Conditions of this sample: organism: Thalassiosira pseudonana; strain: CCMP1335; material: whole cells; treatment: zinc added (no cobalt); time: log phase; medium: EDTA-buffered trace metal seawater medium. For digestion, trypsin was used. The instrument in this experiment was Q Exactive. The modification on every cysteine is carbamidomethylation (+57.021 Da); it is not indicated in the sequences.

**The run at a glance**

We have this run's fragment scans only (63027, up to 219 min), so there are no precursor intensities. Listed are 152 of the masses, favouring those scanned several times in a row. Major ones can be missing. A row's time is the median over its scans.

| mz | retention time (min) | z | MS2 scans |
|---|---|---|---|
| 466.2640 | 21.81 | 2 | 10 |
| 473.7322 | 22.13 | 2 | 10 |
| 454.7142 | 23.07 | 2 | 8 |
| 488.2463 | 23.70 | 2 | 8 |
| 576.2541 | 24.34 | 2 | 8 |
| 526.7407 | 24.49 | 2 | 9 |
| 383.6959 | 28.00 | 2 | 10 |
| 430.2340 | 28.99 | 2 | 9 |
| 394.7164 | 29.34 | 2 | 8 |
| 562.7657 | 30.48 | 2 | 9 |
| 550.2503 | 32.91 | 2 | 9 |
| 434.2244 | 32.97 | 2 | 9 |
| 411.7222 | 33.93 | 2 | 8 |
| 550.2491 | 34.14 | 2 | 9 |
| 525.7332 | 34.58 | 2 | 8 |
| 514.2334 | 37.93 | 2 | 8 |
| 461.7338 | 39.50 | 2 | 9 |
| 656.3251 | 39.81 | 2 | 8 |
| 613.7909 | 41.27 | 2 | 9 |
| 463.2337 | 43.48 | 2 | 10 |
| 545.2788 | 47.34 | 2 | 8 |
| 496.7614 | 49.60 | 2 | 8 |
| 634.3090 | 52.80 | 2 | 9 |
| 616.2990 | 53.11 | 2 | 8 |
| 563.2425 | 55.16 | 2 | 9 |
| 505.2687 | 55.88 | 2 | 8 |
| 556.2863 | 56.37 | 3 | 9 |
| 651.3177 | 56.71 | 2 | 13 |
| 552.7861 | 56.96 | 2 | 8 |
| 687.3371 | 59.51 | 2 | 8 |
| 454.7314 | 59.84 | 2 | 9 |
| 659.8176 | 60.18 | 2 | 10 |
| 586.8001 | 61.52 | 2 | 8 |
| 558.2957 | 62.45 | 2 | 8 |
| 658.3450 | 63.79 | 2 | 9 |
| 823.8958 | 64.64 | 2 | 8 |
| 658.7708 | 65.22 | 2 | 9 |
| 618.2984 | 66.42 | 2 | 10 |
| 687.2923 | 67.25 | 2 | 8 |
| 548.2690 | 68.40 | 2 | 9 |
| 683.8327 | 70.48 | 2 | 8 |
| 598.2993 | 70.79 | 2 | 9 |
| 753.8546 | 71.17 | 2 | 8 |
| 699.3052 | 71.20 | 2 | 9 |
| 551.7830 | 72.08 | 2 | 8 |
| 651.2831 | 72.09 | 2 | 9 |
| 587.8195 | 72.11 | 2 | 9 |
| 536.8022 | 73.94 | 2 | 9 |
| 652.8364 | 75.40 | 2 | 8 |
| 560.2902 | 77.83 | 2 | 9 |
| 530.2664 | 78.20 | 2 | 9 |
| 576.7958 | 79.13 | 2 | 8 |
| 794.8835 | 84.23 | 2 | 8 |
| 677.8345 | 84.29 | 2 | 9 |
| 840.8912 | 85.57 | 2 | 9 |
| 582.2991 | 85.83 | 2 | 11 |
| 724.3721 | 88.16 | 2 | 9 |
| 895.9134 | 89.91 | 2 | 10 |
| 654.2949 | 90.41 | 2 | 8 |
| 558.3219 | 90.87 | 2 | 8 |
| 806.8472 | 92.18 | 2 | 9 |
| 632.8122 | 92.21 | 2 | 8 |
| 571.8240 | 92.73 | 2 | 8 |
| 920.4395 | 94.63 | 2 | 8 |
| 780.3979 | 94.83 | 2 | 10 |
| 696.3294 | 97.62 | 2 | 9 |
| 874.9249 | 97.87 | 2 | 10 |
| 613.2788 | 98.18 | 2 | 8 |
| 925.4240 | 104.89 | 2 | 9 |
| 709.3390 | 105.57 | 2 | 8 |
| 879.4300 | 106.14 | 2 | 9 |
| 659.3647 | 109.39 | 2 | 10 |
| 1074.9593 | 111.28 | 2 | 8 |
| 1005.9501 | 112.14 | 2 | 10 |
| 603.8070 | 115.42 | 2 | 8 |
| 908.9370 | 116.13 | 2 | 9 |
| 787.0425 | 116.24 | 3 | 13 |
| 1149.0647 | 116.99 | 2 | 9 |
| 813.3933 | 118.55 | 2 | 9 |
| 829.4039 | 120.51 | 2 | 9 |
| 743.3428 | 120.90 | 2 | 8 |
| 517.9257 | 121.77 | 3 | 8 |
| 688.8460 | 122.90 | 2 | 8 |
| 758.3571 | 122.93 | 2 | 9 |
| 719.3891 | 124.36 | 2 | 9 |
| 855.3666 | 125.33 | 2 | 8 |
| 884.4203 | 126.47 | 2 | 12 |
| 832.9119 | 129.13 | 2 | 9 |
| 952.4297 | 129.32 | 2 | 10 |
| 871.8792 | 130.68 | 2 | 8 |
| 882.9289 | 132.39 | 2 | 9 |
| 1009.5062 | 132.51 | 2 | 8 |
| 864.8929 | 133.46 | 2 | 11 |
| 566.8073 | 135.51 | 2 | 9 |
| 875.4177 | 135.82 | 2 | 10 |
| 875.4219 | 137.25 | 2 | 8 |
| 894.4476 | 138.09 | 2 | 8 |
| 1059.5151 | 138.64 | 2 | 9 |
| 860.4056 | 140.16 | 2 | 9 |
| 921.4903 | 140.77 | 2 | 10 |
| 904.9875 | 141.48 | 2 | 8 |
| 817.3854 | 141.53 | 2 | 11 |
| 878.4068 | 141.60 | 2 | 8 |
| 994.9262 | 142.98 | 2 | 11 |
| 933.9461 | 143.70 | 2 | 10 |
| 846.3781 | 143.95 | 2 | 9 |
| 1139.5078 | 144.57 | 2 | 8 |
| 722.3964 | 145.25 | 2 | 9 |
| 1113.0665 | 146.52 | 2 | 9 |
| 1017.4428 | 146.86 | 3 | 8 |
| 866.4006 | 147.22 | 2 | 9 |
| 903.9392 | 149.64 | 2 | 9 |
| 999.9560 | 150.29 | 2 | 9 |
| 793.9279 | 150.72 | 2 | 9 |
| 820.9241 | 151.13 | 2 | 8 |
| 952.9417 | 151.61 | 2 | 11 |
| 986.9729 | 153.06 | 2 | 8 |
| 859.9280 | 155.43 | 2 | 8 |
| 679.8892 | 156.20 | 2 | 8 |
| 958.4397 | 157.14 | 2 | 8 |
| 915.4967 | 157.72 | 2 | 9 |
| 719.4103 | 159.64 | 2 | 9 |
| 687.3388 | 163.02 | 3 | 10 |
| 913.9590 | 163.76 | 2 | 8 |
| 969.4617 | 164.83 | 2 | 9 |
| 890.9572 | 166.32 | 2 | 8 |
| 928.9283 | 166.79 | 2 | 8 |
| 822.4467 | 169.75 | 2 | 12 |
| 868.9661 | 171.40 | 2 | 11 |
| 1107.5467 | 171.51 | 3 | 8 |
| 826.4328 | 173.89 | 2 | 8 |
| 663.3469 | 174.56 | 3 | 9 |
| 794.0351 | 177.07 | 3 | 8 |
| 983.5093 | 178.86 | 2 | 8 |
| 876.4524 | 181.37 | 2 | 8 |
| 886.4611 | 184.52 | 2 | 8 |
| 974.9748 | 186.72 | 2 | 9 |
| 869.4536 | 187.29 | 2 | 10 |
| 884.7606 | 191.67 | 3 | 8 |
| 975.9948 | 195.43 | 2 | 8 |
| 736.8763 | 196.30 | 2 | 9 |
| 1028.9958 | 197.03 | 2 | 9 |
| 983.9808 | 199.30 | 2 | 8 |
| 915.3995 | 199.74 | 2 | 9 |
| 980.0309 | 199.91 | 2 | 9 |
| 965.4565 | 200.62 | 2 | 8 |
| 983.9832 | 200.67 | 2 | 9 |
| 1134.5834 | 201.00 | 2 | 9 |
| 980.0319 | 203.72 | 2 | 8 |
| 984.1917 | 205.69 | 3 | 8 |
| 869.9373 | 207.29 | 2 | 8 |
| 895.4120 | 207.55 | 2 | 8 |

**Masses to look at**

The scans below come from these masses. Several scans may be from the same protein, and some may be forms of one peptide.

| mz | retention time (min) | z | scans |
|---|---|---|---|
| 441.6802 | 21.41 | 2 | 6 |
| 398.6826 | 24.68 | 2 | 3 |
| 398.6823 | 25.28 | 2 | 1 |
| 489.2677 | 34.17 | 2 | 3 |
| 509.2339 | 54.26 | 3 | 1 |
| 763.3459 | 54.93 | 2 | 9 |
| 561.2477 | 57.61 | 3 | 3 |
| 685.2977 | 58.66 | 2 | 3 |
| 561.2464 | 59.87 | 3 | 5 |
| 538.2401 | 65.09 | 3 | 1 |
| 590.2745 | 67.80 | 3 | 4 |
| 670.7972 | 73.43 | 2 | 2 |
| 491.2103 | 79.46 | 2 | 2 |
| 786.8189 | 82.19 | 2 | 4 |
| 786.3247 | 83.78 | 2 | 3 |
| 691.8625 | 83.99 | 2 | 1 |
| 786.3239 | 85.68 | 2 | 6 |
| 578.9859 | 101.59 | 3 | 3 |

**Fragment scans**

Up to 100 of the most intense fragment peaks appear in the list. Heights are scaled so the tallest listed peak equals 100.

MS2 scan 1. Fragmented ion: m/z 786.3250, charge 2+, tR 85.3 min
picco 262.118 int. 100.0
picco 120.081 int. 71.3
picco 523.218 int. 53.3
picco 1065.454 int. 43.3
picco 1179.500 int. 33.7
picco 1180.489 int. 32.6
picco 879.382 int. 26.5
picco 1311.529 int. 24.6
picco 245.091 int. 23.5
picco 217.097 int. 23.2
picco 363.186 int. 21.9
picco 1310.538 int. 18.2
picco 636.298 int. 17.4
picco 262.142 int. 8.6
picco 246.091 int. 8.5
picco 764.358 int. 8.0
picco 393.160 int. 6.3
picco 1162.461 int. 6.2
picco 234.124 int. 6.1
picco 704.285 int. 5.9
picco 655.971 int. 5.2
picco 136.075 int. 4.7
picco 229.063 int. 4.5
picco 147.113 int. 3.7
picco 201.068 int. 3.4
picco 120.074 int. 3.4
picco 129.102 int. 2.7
Best hit: FNMNGEDQICTDK - 0.99
From: Kazal-like domain-containing protein (THAPSDRAFT_23813, B8C788, Thalassiosira pseudonana)
Fragment annotation:
- 262.118: b2
- 120.081: imm(F)
- 523.218: y4
- 1065.454: y9
- 1179.500: y10
- 879.382: y7
- 245.091: b2-NH3
- 363.186: y3
- 1310.538: b11
- 636.298: y5
- 262.142: y2
- 246.091: internal NM
- 764.358: y6
- 393.160: b3
- 1162.461: y10-NH3
- 234.124: a2
- 704.285: y12-NH3^2
- 147.113: y1
- 129.102: y1-H2O

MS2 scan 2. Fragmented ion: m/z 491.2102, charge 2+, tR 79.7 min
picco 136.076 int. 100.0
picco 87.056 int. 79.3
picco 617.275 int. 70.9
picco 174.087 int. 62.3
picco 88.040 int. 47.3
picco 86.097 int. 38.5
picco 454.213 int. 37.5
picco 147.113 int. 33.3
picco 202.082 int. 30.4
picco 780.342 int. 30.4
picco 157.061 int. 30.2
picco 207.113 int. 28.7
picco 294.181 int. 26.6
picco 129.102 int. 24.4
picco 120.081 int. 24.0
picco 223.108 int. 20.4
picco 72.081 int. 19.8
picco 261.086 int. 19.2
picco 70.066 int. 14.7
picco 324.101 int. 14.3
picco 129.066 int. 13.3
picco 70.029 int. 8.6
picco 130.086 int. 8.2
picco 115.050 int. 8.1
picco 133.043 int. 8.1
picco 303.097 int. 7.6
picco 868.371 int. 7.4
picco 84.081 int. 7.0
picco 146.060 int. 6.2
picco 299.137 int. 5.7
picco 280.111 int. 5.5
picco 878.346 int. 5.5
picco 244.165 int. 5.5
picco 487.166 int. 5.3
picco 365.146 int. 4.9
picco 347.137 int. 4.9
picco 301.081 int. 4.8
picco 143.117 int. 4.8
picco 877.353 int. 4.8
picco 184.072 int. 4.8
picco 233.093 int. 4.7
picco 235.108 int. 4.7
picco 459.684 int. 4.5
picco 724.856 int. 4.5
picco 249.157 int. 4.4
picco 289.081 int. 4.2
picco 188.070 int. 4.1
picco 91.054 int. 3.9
Best hit: NSYYCFK - 0.99
From: Kazal-like domain-containing protein (THAPSDRAFT_23813, B8C788, Thalassiosira pseudonana)
Fragment annotation:
- 136.076: imm(Y)
- 87.056: a1
- 617.275: y4
- 174.087: a2
- 454.213: y3
- 147.113: y1
- 202.082: b2
- 780.342: y5
- 294.181: y2
- 129.102: y1-H2O
- 120.081: imm(F)
- 324.101: internal YC
- 130.086: y1-NH3
- 133.043: imm(C(cam))
- 84.081: imm(K-NH3)
- 487.166: internal YYC
- 365.146: b3
- 347.137: b3-H2O
- 184.072: b2-H2O

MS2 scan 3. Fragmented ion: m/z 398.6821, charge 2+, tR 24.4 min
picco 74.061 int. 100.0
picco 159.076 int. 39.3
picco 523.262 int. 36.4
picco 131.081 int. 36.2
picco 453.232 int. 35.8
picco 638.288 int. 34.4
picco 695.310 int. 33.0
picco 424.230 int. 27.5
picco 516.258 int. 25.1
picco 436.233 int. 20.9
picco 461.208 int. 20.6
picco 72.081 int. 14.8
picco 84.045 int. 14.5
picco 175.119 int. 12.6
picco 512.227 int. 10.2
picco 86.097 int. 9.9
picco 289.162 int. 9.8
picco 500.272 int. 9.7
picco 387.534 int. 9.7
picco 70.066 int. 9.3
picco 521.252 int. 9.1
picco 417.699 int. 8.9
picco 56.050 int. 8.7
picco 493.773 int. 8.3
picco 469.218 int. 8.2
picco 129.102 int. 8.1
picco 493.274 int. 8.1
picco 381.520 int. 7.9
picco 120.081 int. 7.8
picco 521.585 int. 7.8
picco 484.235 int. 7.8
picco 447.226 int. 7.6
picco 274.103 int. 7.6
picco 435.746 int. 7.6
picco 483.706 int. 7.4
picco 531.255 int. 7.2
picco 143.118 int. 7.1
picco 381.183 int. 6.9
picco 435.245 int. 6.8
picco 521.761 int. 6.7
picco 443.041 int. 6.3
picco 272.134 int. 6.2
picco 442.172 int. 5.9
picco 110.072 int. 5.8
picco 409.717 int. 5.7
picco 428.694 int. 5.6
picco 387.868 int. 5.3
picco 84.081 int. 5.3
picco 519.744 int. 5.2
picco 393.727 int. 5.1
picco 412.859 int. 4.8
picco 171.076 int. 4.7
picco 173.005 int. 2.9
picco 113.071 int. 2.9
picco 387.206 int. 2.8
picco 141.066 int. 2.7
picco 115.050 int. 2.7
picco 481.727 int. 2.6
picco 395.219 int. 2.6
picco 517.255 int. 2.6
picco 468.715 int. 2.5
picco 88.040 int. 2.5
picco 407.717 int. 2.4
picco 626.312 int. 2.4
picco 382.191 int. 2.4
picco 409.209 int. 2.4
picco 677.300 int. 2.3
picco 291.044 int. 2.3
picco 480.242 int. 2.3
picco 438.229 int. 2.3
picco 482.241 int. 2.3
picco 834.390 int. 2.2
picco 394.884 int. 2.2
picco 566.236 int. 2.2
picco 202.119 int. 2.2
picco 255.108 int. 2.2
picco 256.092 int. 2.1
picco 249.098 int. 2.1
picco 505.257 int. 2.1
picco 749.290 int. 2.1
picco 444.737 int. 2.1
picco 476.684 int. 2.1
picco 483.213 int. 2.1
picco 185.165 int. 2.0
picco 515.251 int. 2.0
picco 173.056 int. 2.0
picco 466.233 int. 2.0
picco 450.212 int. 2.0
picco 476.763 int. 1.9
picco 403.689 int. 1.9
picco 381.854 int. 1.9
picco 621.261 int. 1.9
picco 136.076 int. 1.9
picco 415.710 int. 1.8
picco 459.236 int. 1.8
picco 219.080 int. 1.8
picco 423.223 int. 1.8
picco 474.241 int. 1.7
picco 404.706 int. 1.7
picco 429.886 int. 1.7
Best hit: TGDSFNR - 0.99
From: Kazal-like domain-containing protein (THAPSDRAFT_23813, B8C788, Thalassiosira pseudonana)
Fragment annotation:
- 74.061: a1
- 159.076: b2
- 523.262: y4
- 131.081: a2
- 638.288: y5
- 695.310: y6
- 436.233: y3
- 175.119: y1
- 289.162: y2
- 120.081: imm(F)
- 274.103: b3
- 272.134: y2-NH3
- 141.066: b2-H2O
- 88.040: imm(D)
- 677.300: y6-H2O
- 256.092: b3-H2O
- 173.056: internal GD
- 621.261: y5-NH3

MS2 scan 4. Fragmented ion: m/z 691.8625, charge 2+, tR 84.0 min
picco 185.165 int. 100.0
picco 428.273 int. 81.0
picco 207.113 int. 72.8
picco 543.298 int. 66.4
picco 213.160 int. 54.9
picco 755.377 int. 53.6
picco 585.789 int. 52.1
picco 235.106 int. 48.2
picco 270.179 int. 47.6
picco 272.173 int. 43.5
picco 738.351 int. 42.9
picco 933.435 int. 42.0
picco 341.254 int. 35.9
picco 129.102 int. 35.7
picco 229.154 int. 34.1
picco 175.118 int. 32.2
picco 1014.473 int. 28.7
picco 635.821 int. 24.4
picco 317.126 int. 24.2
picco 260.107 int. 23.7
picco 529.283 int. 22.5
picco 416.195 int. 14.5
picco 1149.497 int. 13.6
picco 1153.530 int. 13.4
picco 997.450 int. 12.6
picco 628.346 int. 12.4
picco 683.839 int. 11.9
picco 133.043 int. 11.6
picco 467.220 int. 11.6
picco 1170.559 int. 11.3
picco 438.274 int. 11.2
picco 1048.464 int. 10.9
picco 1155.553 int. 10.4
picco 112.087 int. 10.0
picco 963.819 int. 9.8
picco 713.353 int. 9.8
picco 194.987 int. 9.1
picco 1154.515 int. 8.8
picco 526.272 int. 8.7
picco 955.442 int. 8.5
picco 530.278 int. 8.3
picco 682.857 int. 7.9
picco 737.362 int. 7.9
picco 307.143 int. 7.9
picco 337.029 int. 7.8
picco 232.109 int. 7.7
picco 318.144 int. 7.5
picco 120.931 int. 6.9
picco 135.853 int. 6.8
Best hit: LVGVCVPDDRPR - 0.99
From: Kazal-like domain-containing protein (THAPSDRAFT_23813, B8C788, Thalassiosira pseudonana)
Fragment annotation:
- 185.165: a2
- 428.273: y3
- 543.298: y4
- 213.160: b2
- 755.377: y6
- 585.789: y10^2
- 270.179: b3
- 272.173: y2
- 738.351: y6-NH3
- 175.118: y1
- 1014.473: y8
- 317.126: internal GVC
- 260.107: internal VC
- 529.283: b5
- 416.195: internal VGVC
- 1153.530: y10-NH3
- 997.450: y8-NH3
- 628.346: b6
- 133.043: imm(C(cam))
- 1170.559: y10
- 112.087: imm(R-NH3)
- 526.272: y4-NH3
- 955.442: b9
- 682.857: parent-H2O^2
- 737.362: y6-H2O
- 232.109: internal VC-CO

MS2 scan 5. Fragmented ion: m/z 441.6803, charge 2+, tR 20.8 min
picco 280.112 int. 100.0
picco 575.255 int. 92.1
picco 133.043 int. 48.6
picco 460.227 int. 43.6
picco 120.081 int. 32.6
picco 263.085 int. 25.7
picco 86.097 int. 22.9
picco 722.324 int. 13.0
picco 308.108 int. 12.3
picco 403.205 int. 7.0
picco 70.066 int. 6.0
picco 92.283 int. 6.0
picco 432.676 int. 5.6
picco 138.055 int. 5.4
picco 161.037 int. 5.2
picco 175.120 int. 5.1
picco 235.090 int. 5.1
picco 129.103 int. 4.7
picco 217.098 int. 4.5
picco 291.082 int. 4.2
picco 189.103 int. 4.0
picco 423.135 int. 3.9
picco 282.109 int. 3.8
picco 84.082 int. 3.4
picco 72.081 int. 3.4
Best hit: CFDGGNGR - 0.99
From: Kazal-like domain-containing protein (THAPSDRAFT_23813, B8C788, Thalassiosira pseudonana)
Fragment annotation:
- 280.112: a2
- 575.255: y6
- 133.043: a1
- 460.227: y5
- 120.081: imm(F)
- 722.324: y7
- 308.108: b2
- 403.205: y4
- 432.676: parent-H2O^2
- 175.120: y1
- 423.135: b3

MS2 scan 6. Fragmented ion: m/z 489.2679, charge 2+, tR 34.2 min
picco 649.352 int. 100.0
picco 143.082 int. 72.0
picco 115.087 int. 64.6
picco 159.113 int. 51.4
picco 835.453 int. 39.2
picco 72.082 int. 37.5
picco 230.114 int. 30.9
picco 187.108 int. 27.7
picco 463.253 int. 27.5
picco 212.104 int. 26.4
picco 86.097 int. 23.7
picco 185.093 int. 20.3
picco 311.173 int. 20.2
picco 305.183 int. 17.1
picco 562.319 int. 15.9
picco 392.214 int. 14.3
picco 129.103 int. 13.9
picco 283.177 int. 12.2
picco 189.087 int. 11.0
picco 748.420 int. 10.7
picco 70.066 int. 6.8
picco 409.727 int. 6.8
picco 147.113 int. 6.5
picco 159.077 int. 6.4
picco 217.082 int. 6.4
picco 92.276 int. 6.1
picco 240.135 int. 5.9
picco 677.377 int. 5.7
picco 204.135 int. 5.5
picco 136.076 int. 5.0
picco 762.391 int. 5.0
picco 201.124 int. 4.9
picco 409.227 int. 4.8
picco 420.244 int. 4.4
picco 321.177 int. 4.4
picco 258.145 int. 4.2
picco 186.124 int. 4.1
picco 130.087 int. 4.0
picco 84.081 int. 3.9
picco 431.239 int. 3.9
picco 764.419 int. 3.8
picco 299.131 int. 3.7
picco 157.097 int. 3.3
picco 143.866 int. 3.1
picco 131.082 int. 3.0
Best hit: AASVSVASTGK - 0.99
From: Kazal-like domain-containing protein (THAPSDRAFT_23813, B8C788, Thalassiosira pseudonana)
Fragment annotation:
- 649.352: y7
- 143.082: b2
- 115.087: a2
- 835.453: y9
- 72.082: imm(V)
- 230.114: b3
- 187.108: y2-NH3
- 463.253: y5
- 212.104: b3-H2O
- 311.173: b4-H2O
- 305.183: y3
- 562.319: y6
- 392.214: y4
- 129.103: y1-H2O
- 189.087: internal ST
- 748.420: y8
- 147.113: y1
- 159.077: internal AS
- 240.135: internal ASV-H2O
- 204.135: y2
- 409.227: y9-H2O^2
- 258.145: internal ASV
- 186.124: y2-H2O
- 130.087: y1-NH3
- 84.081: imm(K-NH3)
- 131.082: internal AS-CO

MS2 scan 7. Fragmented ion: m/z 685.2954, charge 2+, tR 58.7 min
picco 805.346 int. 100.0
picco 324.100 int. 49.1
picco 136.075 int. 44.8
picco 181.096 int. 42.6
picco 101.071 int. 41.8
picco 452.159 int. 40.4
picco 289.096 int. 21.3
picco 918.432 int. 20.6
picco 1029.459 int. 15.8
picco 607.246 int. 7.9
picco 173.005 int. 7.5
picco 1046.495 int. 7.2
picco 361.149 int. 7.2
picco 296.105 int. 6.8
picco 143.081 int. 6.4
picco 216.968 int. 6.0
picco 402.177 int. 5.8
Best hit: YCQLPTGECNK - 0.90
From: Kazal-like domain-containing protein (THAPSDRAFT_23813, B8C788, Thalassiosira pseudonana)
Fragment annotation:
- 805.346: y7
- 324.100: b2
- 136.075: imm(Y)
- 101.071: imm(Q)
- 452.159: b3
- 289.096: internal CQ
- 918.432: y8
- 1029.459: y9-NH3
- 607.246: y5
- 1046.495: y9
- 296.105: a2
- 402.177: internal CQL

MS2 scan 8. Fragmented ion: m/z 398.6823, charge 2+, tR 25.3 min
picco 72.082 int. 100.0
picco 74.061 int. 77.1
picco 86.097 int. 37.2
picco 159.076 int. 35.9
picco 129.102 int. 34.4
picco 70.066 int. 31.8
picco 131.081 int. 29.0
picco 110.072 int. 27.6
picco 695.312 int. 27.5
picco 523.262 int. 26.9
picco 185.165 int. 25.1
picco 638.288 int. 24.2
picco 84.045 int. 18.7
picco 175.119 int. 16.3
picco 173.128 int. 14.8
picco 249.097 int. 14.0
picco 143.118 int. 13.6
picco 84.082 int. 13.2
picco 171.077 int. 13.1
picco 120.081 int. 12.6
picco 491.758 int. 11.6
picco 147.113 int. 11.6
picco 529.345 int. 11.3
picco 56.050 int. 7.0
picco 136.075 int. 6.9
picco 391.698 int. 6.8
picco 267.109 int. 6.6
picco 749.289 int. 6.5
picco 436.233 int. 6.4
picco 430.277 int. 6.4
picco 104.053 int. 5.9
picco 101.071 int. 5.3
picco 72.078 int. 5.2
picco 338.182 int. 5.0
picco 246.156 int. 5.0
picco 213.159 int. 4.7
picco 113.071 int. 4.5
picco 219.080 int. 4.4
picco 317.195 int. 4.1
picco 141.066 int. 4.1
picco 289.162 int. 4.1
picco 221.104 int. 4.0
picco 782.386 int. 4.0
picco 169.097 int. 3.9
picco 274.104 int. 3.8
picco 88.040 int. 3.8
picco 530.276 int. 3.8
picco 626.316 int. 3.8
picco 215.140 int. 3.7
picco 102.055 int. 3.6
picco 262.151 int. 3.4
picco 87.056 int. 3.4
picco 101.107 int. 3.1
Same precursor as scan 3. The peaks in common include scan 3's b2, b3, y1, y2, y3, y4, y5 and y6.
Best hit: TGDSFNR - 0.95
From: Kazal-like domain-containing protein (THAPSDRAFT_23813, B8C788, Thalassiosira pseudonana)
Fragment annotation:
- 74.061: a1
- 159.076: b2
- 131.081: a2
- 695.312: y6
- 523.262: y4
- 638.288: y5
- 175.119: y1
- 120.081: imm(F)
- 436.233: y3
- 141.066: b2-H2O
- 289.162: y2
- 274.104: b3
- 88.040: imm(D)
- 87.056: imm(N)

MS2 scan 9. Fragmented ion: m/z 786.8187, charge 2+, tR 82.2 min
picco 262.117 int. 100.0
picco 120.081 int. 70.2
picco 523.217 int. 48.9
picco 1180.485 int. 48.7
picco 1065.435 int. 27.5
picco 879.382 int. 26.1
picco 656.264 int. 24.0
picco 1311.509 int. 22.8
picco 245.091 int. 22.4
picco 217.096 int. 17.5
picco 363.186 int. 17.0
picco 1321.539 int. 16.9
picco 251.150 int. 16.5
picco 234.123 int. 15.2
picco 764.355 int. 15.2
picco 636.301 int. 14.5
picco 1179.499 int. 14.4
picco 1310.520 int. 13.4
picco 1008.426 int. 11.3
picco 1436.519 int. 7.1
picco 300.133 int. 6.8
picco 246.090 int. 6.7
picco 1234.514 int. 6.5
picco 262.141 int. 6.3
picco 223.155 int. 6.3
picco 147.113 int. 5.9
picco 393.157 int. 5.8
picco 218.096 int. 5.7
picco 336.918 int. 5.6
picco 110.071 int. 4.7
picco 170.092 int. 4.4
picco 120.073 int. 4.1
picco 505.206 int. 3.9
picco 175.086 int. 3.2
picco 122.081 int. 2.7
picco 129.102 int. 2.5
Compared with scan 1, this peptide measures about 0.99 Da heavier. Shared peaks include scan 1's y1, y2, y3, y4, y5, y6, y7 and y9. Shifted by that mass: scan 1's b11 to 1311.509, y10 to 1180.485.
Best hit: FNMN[+0.9840]GEDQICTDK - 0.99
From: Kazal-like domain-containing protein (THAPSDRAFT_23813, B8C788, Thalassiosira pseudonana)
Fragment annotation:
- 262.117: b2
- 120.081: imm(F)
- 523.217: y4
- 1180.485: y10
- 1065.435: y9
- 879.382: y7
- 656.264: y11^2
- 1311.509: b11
- 245.091: b2-NH3
- 363.186: y3
- 234.123: a2
- 764.355: y6
- 636.301: y5
- 1008.426: y8
- 246.090: internal NM
- 262.141: y2
- 147.113: y1
- 393.157: b3
- 218.096: internal NM-CO
- 505.206: y4-H2O
- 129.102: y1-H2O

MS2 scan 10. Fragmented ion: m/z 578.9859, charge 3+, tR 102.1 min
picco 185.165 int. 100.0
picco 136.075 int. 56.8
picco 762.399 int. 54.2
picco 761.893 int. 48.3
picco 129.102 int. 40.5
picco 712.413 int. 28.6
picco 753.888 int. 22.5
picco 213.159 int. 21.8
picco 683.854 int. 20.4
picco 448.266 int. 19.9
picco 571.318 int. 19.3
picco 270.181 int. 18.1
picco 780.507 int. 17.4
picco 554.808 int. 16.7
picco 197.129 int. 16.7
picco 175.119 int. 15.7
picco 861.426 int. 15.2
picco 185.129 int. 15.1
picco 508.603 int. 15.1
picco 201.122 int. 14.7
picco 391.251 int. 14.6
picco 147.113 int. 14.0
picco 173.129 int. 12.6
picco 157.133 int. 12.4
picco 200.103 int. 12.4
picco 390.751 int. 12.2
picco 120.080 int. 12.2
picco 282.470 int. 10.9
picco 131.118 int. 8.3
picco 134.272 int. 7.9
Compared with scan 4, this peptide measures about 352.23 Da heavier. Shared peaks include scan 4's b2, b3 and y1. Shifted by that mass, divided by the ion's charge: that scan's y10^2 to 761.893 (y13^2 here).
Best hit: LVGVCVPDDRPRPVR - 0.90
From: Kazal-like domain-containing protein (THAPSDRAFT_23813, B8C788, Thalassiosira pseudonana)
Fragment annotation:
- 185.165: a2
- 762.399: y13^2 M+1
- 761.893: y13^2
- 213.159: b2
- 683.854: y11^2
- 448.266: y7^2
- 270.181: b3
- 175.119: y1
- 390.751: y6^2

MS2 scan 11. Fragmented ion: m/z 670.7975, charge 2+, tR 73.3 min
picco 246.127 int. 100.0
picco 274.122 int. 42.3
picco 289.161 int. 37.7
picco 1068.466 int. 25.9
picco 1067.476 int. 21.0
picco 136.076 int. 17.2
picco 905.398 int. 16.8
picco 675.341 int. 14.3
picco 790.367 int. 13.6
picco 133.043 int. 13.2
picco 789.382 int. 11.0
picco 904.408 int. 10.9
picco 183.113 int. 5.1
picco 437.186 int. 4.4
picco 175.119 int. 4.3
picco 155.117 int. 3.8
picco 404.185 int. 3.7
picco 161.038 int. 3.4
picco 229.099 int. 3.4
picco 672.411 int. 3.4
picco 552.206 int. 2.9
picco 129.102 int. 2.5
Best hit: CLYDNGTLDNR - 0.99
From: Kazal-like domain-containing protein (THAPSDRAFT_23813, B8C788, Thalassiosira pseudonana)
Fragment annotation:
- 246.127: a2
- 274.122: b2
- 289.161: y2
- 1067.476: y9
- 136.076: imm(Y)
- 675.341: y6
- 133.043: a1
- 789.382: y7
- 904.408: y8
- 437.186: b3
- 175.119: y1
- 404.185: y3
- 552.206: b4

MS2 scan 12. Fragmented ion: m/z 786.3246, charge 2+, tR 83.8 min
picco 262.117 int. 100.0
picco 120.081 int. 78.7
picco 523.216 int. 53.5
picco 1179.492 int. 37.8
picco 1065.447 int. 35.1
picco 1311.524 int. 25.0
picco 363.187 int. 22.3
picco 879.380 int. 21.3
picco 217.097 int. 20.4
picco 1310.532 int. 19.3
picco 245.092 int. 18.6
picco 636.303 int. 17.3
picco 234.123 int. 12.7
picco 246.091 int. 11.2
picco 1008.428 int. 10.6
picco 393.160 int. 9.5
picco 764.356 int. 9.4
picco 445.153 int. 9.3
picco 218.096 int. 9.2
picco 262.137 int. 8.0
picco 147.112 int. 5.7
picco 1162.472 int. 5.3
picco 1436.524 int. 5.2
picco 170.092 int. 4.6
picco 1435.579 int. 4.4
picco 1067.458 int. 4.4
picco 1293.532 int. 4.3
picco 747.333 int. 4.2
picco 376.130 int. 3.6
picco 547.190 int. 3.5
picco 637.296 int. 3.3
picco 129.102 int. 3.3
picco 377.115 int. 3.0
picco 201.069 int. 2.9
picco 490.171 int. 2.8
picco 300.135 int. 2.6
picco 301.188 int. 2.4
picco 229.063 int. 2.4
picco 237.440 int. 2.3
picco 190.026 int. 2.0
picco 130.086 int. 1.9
Same precursor as scan 1, but 2 min earlier. Shared peaks include that scan's y2, y3, y4, y5, y6, y7, y9 and y10.
Best hit: FNMNGEDQICTDK - 0.99
From: Kazal-like domain-containing protein (THAPSDRAFT_23813, B8C788, Thalassiosira pseudonana)
Fragment annotation:
- 262.117: b2
- 120.081: imm(F)
- 523.216: y4
- 1179.492: y10
- 1065.447: y9
- 363.187: y3
- 879.380: y7
- 245.092: b2-NH3
- 636.303: y5
- 234.123: a2
- 246.091: internal NM
- 1008.428: y8
- 393.160: b3
- 764.356: y6
- 218.096: internal NM-CO
- 262.137: y2
- 147.112: y1
- 1162.472: y10-NH3
- 747.333: y6-NH3
- 376.130: b3-NH3
- 547.190: b5-NH3
- 129.102: y1-H2O
- 490.171: b4-NH3
- 130.086: y1-NH3

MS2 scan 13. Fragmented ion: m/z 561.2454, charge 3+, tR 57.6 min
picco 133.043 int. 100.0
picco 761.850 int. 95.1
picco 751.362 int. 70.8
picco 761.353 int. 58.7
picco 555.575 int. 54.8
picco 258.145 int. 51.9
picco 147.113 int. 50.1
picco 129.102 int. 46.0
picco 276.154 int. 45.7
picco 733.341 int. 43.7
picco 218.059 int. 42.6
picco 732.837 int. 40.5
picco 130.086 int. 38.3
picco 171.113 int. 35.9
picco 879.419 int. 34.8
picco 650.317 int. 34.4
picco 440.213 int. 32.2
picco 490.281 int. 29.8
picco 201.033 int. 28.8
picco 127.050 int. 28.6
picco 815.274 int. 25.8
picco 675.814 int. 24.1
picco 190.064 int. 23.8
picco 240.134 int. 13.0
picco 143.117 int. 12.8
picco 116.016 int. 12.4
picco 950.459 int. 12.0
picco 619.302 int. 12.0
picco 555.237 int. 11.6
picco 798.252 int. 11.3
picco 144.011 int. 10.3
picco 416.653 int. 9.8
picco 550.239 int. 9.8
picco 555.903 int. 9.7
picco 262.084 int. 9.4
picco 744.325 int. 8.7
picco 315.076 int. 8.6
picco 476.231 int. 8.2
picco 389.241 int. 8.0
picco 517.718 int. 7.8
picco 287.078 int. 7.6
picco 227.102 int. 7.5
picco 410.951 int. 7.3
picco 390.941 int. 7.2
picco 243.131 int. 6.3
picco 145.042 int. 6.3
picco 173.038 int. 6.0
Best hit: CGNNDRDVTCTLEK - 0.99
From: Kazal-like domain-containing protein (THAPSDRAFT_23813, B8C788, Thalassiosira pseudonana)
Fragment annotation:
- 133.043: a1
- 761.850: y13^2 M+1
- 751.362: y6
- 761.353: y13^2
- 555.575: parent-NH3^3
- 258.145: y2-H2O
- 147.113: y1
- 129.102: y1-H2O
- 276.154: y2
- 733.341: y12^2 M+1
- 218.059: b2
- 732.837: y12^2
- 130.086: y1-NH3
- 650.317: y5
- 490.281: y4
- 815.274: b7-NH3
- 675.814: y11^2
- 190.064: a2
- 555.237: parent-H2O^3
- 416.653: b7^2
- 262.084: internal TC
- 315.076: b3-NH3
- 389.241: y3
- 243.131: internal LE

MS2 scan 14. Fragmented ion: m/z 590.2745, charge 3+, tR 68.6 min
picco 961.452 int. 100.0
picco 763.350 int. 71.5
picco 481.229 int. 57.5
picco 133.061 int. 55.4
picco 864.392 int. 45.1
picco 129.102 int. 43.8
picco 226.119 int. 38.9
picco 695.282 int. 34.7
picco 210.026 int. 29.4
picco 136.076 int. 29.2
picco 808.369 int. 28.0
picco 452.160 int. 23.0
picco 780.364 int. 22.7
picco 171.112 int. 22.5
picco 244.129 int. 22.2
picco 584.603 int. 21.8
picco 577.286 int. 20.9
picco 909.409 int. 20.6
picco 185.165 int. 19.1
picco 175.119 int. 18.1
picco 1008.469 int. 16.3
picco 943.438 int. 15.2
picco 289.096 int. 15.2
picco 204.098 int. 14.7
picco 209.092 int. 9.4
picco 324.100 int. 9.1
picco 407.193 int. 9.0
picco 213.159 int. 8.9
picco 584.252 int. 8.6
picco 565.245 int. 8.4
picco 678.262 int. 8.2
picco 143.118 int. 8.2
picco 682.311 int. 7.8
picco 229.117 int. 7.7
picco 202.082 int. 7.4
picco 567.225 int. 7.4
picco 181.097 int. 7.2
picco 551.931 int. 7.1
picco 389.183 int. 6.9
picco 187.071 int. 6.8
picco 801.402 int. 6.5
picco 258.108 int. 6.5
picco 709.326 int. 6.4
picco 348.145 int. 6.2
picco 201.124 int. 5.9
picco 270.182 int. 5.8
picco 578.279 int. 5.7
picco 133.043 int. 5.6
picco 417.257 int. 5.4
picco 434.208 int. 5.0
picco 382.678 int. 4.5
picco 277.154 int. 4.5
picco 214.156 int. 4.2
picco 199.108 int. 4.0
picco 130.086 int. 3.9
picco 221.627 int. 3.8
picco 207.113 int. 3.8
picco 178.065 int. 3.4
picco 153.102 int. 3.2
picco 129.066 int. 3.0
Best hit: DKYCQLPTGECNKR - 0.99
From: Kazal-like domain-containing protein (THAPSDRAFT_23813, B8C788, Thalassiosira pseudonana)
Fragment annotation:
- 961.452: y8
- 763.350: y6
- 481.229: y8^2
- 864.392: y7
- 226.119: b2-H2O
- 695.282: b5
- 136.076: imm(Y)
- 808.369: b6
- 452.160: internal YCQ
- 171.112: internal PT-CO
- 244.129: b2
- 584.603: parent-NH3^3
- 577.286: y4
- 175.119: y1
- 943.438: y8-H2O
- 289.096: internal CQ
- 204.098: b3^2
- 324.100: internal YC
- 407.193: b3
- 565.245: internal YCQL
- 678.262: b5-NH3
- 567.225: b4
- 181.097: internal PT-H2O
- 551.931: y13^3
- 389.183: b3-H2O
- 187.071: internal GE
- 348.145: b5^2
- 133.043: imm(C(cam))
- 417.257: y3
- 199.108: internal PT

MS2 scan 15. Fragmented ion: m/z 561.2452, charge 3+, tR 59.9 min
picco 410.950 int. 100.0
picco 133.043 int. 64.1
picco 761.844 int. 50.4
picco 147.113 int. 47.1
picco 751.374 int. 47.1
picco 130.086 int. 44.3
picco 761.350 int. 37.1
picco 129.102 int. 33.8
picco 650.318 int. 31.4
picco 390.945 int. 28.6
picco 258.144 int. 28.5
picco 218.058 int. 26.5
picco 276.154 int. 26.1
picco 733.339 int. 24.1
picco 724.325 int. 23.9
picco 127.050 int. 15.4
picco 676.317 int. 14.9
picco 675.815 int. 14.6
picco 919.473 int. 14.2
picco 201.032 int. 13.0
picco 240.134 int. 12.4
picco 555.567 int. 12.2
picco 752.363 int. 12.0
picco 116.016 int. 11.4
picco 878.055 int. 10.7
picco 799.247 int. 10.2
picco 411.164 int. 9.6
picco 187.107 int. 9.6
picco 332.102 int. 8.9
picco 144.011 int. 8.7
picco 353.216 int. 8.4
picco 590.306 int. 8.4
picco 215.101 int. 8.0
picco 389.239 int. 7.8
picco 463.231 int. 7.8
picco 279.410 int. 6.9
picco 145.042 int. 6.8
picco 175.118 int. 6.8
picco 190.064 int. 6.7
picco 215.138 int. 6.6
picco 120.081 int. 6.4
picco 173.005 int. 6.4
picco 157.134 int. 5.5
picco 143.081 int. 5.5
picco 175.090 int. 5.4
The same precursor as scan 13, but 2 min later. The peaks in common include scan 13's b2, y1, y2, y3, y5, y11^2 and y13^2.
Best hit: CGNNDRDVTCTLEK - 0.99
From: Kazal-like domain-containing protein (THAPSDRAFT_23813, B8C788, Thalassiosira pseudonana)
Fragment annotation:
- 133.043: a1
- 147.113: y1
- 130.086: y1-NH3
- 761.350: y13^2
- 129.102: y1-H2O
- 650.318: y5
- 258.144: y2-H2O
- 218.058: b2
- 276.154: y2
- 724.325: y12-NH3^2
- 676.317: y11^2 M+1
- 675.815: y11^2
- 555.567: parent-NH3^3
- 187.107: internal DV-CO
- 332.102: b3
- 215.101: internal DV
- 389.239: y3
- 190.064: a2
- 215.138: internal TL

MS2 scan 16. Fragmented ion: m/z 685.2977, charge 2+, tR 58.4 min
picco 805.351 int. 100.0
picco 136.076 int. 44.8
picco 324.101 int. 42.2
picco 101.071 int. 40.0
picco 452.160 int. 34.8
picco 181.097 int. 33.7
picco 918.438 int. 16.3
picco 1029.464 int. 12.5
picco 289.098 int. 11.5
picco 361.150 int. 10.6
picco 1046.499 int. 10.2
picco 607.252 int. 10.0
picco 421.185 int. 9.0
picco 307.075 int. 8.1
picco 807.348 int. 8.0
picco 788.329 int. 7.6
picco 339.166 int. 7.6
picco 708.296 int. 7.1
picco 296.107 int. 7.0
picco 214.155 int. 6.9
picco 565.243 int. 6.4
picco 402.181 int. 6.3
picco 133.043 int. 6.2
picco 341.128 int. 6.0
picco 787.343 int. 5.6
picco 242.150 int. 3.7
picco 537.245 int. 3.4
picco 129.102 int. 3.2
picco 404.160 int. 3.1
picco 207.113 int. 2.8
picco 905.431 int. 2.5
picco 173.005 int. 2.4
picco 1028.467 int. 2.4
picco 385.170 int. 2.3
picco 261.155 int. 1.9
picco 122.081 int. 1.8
The same precursor as scan 7 and at about the same time. Recurring here: that scan's b2, b3, y5, y7, y8 and y9.
Best hit: YCQLPTGECNK - 0.99
From: Kazal-like domain-containing protein (THAPSDRAFT_23813, B8C788, Thalassiosira pseudonana)
Fragment annotation:
- 805.351: y7
- 136.076: imm(Y)
- 324.101: b2
- 101.071: imm(Q)
- 452.160: b3
- 918.438: y8
- 1029.464: y9-NH3
- 289.098: internal CQ
- 1046.499: y9
- 607.252: y5
- 421.185: y3
- 788.329: y7-NH3
- 708.296: y6
- 296.107: a2
- 214.155: internal QL-CO
- 565.243: b4
- 402.181: internal CQL
- 133.043: imm(C(cam))
- 787.343: y7-H2O
- 242.150: internal QL
- 537.245: a4
- 129.102: y1-H2O
- 404.160: y3-NH3
- 385.170: internal PTGE
- 261.155: y2

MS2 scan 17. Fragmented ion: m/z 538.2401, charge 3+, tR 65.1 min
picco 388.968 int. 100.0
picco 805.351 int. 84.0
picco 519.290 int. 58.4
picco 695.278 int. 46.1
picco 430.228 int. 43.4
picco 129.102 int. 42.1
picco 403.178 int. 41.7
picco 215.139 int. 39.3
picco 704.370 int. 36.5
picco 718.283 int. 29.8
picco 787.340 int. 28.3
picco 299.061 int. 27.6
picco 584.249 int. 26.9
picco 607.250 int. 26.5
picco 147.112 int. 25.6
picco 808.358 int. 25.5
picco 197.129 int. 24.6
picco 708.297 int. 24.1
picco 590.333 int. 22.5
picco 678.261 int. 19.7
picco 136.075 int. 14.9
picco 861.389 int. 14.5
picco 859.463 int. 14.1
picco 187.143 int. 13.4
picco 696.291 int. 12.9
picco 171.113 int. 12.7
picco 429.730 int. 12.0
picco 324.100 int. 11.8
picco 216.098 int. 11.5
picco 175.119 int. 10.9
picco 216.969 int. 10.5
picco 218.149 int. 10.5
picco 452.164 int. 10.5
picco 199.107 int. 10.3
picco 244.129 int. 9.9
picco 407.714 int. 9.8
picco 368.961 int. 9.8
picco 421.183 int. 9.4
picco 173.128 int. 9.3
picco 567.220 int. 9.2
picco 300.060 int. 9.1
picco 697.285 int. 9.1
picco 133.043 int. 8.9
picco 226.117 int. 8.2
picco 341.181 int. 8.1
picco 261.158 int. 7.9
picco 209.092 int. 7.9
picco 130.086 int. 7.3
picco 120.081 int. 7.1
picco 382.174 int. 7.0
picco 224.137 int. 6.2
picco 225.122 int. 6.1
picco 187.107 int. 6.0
Compared with scan 14, the neutral mass is about 156.10 Da lighter. Shared peaks include that scan's b2, b4, b5 and b6. Shifted by that mass: scan 14's y3 to 261.158 (y2 here), y4 to 421.183 (y3 here), y6 to 607.250 (y5 here), y7 to 708.297 (y6 here), y8 to 805.351 (y7 here).
Best hit: DKYCQLPTGECNK - 0.99
From: Kazal-like domain-containing protein (THAPSDRAFT_23813, B8C788, Thalassiosira pseudonana)
Fragment annotation:
- 805.351: y7
- 695.278: b5
- 129.102: y1-H2O
- 403.178: y7^2
- 787.340: y7-H2O
- 607.250: y5
- 147.112: y1
- 808.358: b6
- 708.297: y6
- 678.261: b5-NH3
- 136.075: imm(Y)
- 244.129: b2
- 421.183: y3
- 567.220: b4
- 133.043: imm(C(cam))
- 226.117: b2-H2O
- 261.158: y2
- 130.086: y1-NH3

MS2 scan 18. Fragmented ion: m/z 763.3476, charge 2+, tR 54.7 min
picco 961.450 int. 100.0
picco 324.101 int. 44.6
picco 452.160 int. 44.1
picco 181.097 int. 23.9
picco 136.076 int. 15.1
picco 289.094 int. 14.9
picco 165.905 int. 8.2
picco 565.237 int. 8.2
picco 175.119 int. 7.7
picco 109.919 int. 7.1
Compared with scan 16, this peptide measures about 156.10 Da heavier. The peaks in common include that scan's b2 and b3. Moved by the same mass: that scan's y7 to 961.450 (y8 here).
Best hit: YCQLPTGECNKR - 0.90
From: Kazal-like domain-containing protein (THAPSDRAFT_23813, B8C788, Thalassiosira pseudonana)
Fragment annotation:
- 961.450: y8
- 324.101: b2
- 452.160: b3
- 136.076: imm(Y)
- 289.094: internal CQ
- 175.119: y1

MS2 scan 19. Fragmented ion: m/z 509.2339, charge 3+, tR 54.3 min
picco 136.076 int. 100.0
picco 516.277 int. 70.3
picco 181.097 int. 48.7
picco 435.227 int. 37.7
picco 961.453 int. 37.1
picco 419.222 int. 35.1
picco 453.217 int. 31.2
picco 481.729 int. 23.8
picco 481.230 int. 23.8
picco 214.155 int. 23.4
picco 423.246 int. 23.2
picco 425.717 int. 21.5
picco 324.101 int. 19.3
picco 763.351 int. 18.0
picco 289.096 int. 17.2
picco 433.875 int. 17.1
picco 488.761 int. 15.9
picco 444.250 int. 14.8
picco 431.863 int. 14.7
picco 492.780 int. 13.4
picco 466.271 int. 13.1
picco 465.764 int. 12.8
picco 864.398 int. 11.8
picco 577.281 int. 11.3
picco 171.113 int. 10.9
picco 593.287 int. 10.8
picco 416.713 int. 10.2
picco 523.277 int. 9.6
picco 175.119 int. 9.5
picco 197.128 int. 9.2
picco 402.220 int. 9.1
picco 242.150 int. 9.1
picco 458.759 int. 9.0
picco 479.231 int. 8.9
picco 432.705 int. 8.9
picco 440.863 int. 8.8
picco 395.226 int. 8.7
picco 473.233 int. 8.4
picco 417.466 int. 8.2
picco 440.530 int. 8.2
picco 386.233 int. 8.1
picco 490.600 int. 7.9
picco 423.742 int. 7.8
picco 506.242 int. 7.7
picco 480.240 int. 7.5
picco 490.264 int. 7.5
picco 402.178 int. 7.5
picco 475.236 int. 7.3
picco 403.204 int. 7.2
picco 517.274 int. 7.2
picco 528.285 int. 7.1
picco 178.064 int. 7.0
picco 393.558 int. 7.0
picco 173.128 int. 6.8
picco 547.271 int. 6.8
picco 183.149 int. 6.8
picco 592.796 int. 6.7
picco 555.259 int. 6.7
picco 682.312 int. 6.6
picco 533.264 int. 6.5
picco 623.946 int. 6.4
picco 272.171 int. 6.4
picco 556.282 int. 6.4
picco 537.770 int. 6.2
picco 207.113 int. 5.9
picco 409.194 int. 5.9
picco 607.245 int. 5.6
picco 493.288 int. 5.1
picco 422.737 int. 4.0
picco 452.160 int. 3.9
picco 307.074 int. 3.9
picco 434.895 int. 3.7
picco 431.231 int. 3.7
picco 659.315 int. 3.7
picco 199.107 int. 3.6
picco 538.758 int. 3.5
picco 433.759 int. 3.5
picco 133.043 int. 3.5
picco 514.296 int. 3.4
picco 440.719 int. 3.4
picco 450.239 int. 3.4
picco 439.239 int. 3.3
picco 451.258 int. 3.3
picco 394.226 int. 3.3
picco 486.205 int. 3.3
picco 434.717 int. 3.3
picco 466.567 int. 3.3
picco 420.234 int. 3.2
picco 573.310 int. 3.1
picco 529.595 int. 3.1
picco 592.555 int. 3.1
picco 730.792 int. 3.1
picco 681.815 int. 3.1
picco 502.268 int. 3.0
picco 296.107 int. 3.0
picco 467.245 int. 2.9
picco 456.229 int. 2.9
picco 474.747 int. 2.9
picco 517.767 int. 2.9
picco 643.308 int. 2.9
The same neutral mass as scan 18, at another charge and at about the same time. The peaks in common include that scan's b2, b3, y1 and y8.
Best hit: YCQLPTGECNKR - 0.99
From: Kazal-like domain-containing protein (THAPSDRAFT_23813, B8C788, Thalassiosira pseudonana)
Fragment annotation:
- 136.076: imm(Y)
- 961.453: y8
- 481.729: y8^2 M+1
- 481.230: y8^2
- 324.101: b2
- 763.351: b6
- 864.398: y7
- 577.281: y4
- 593.287: y10-NH3^2
- 175.119: y1
- 432.705: y7^2
- 402.178: internal CQL
- 592.796: y10-H2O^2
- 537.770: y9^2
- 452.160: b3
- 133.043: imm(C(cam))
- 681.815: y11^2
- 296.107: a2

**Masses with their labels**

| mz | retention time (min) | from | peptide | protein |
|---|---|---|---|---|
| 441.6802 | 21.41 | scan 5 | CFDGGNGR | Kazal-like domain-containing protein (B8C788) |
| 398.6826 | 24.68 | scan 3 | TGDSFNR | Kazal-like domain-containing protein (B8C788) |
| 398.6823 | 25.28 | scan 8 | TGDSFNR | Kazal-like domain-containing protein (B8C788) |
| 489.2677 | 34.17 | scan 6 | AASVSVASTGK | Kazal-like domain-containing protein (B8C788) |
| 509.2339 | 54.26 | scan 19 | YCQLPTGECNKR | Kazal-like domain-containing protein (B8C788) |
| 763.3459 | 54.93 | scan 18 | YCQLPTGECNKR | Kazal-like domain-containing protein (B8C788) |
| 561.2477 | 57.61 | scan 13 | CGNNDRDVTCTLEK | Kazal-like domain-containing protein (B8C788) |
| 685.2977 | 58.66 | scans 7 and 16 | YCQLPTGECNK | Kazal-like domain-containing protein (B8C788) |
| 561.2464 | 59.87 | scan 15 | CGNNDRDVTCTLEK | Kazal-like domain-containing protein (B8C788) |
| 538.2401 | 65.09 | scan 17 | DKYCQLPTGECNK | Kazal-like domain-containing protein (B8C788) |
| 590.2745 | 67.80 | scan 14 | DKYCQLPTGECNKR | Kazal-like domain-containing protein (B8C788) |
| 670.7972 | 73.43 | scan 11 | CLYDNGTLDNR | Kazal-like domain-containing protein (B8C788) |
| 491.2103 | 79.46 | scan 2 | NSYYCFK | Kazal-like domain-containing protein (B8C788) |
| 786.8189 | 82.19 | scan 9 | FNMN[+0.9840]GEDQICTDK | Kazal-like domain-containing protein (B8C788) |
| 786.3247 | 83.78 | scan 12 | FNMNGEDQICTDK | Kazal-like domain-containing protein (B8C788) |
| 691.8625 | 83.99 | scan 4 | LVGVCVPDDRPR | Kazal-like domain-containing protein (B8C788) |
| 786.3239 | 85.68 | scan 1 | FNMNGEDQICTDK | Kazal-like domain-containing protein (B8C788) |
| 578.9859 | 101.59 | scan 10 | LVGVCVPDDRPRPVR | Kazal-like domain-containing protein (B8C788) |

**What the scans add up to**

- Scans 1, 2, 3, 4, 5, 6, 7, 8, 9, 10, 11, 12, 13, 14, 15, 16, 17, 18 and 19: 13 peptides of Kazal-like domain-containing protein (THAPSDRAFT_23813, B8C788, Thalassiosira pseudonana). These scans cover residues 41-54, 94-118, 138-145, 190-204, 211-223, 272-289 and 307-313 of its 326 residues.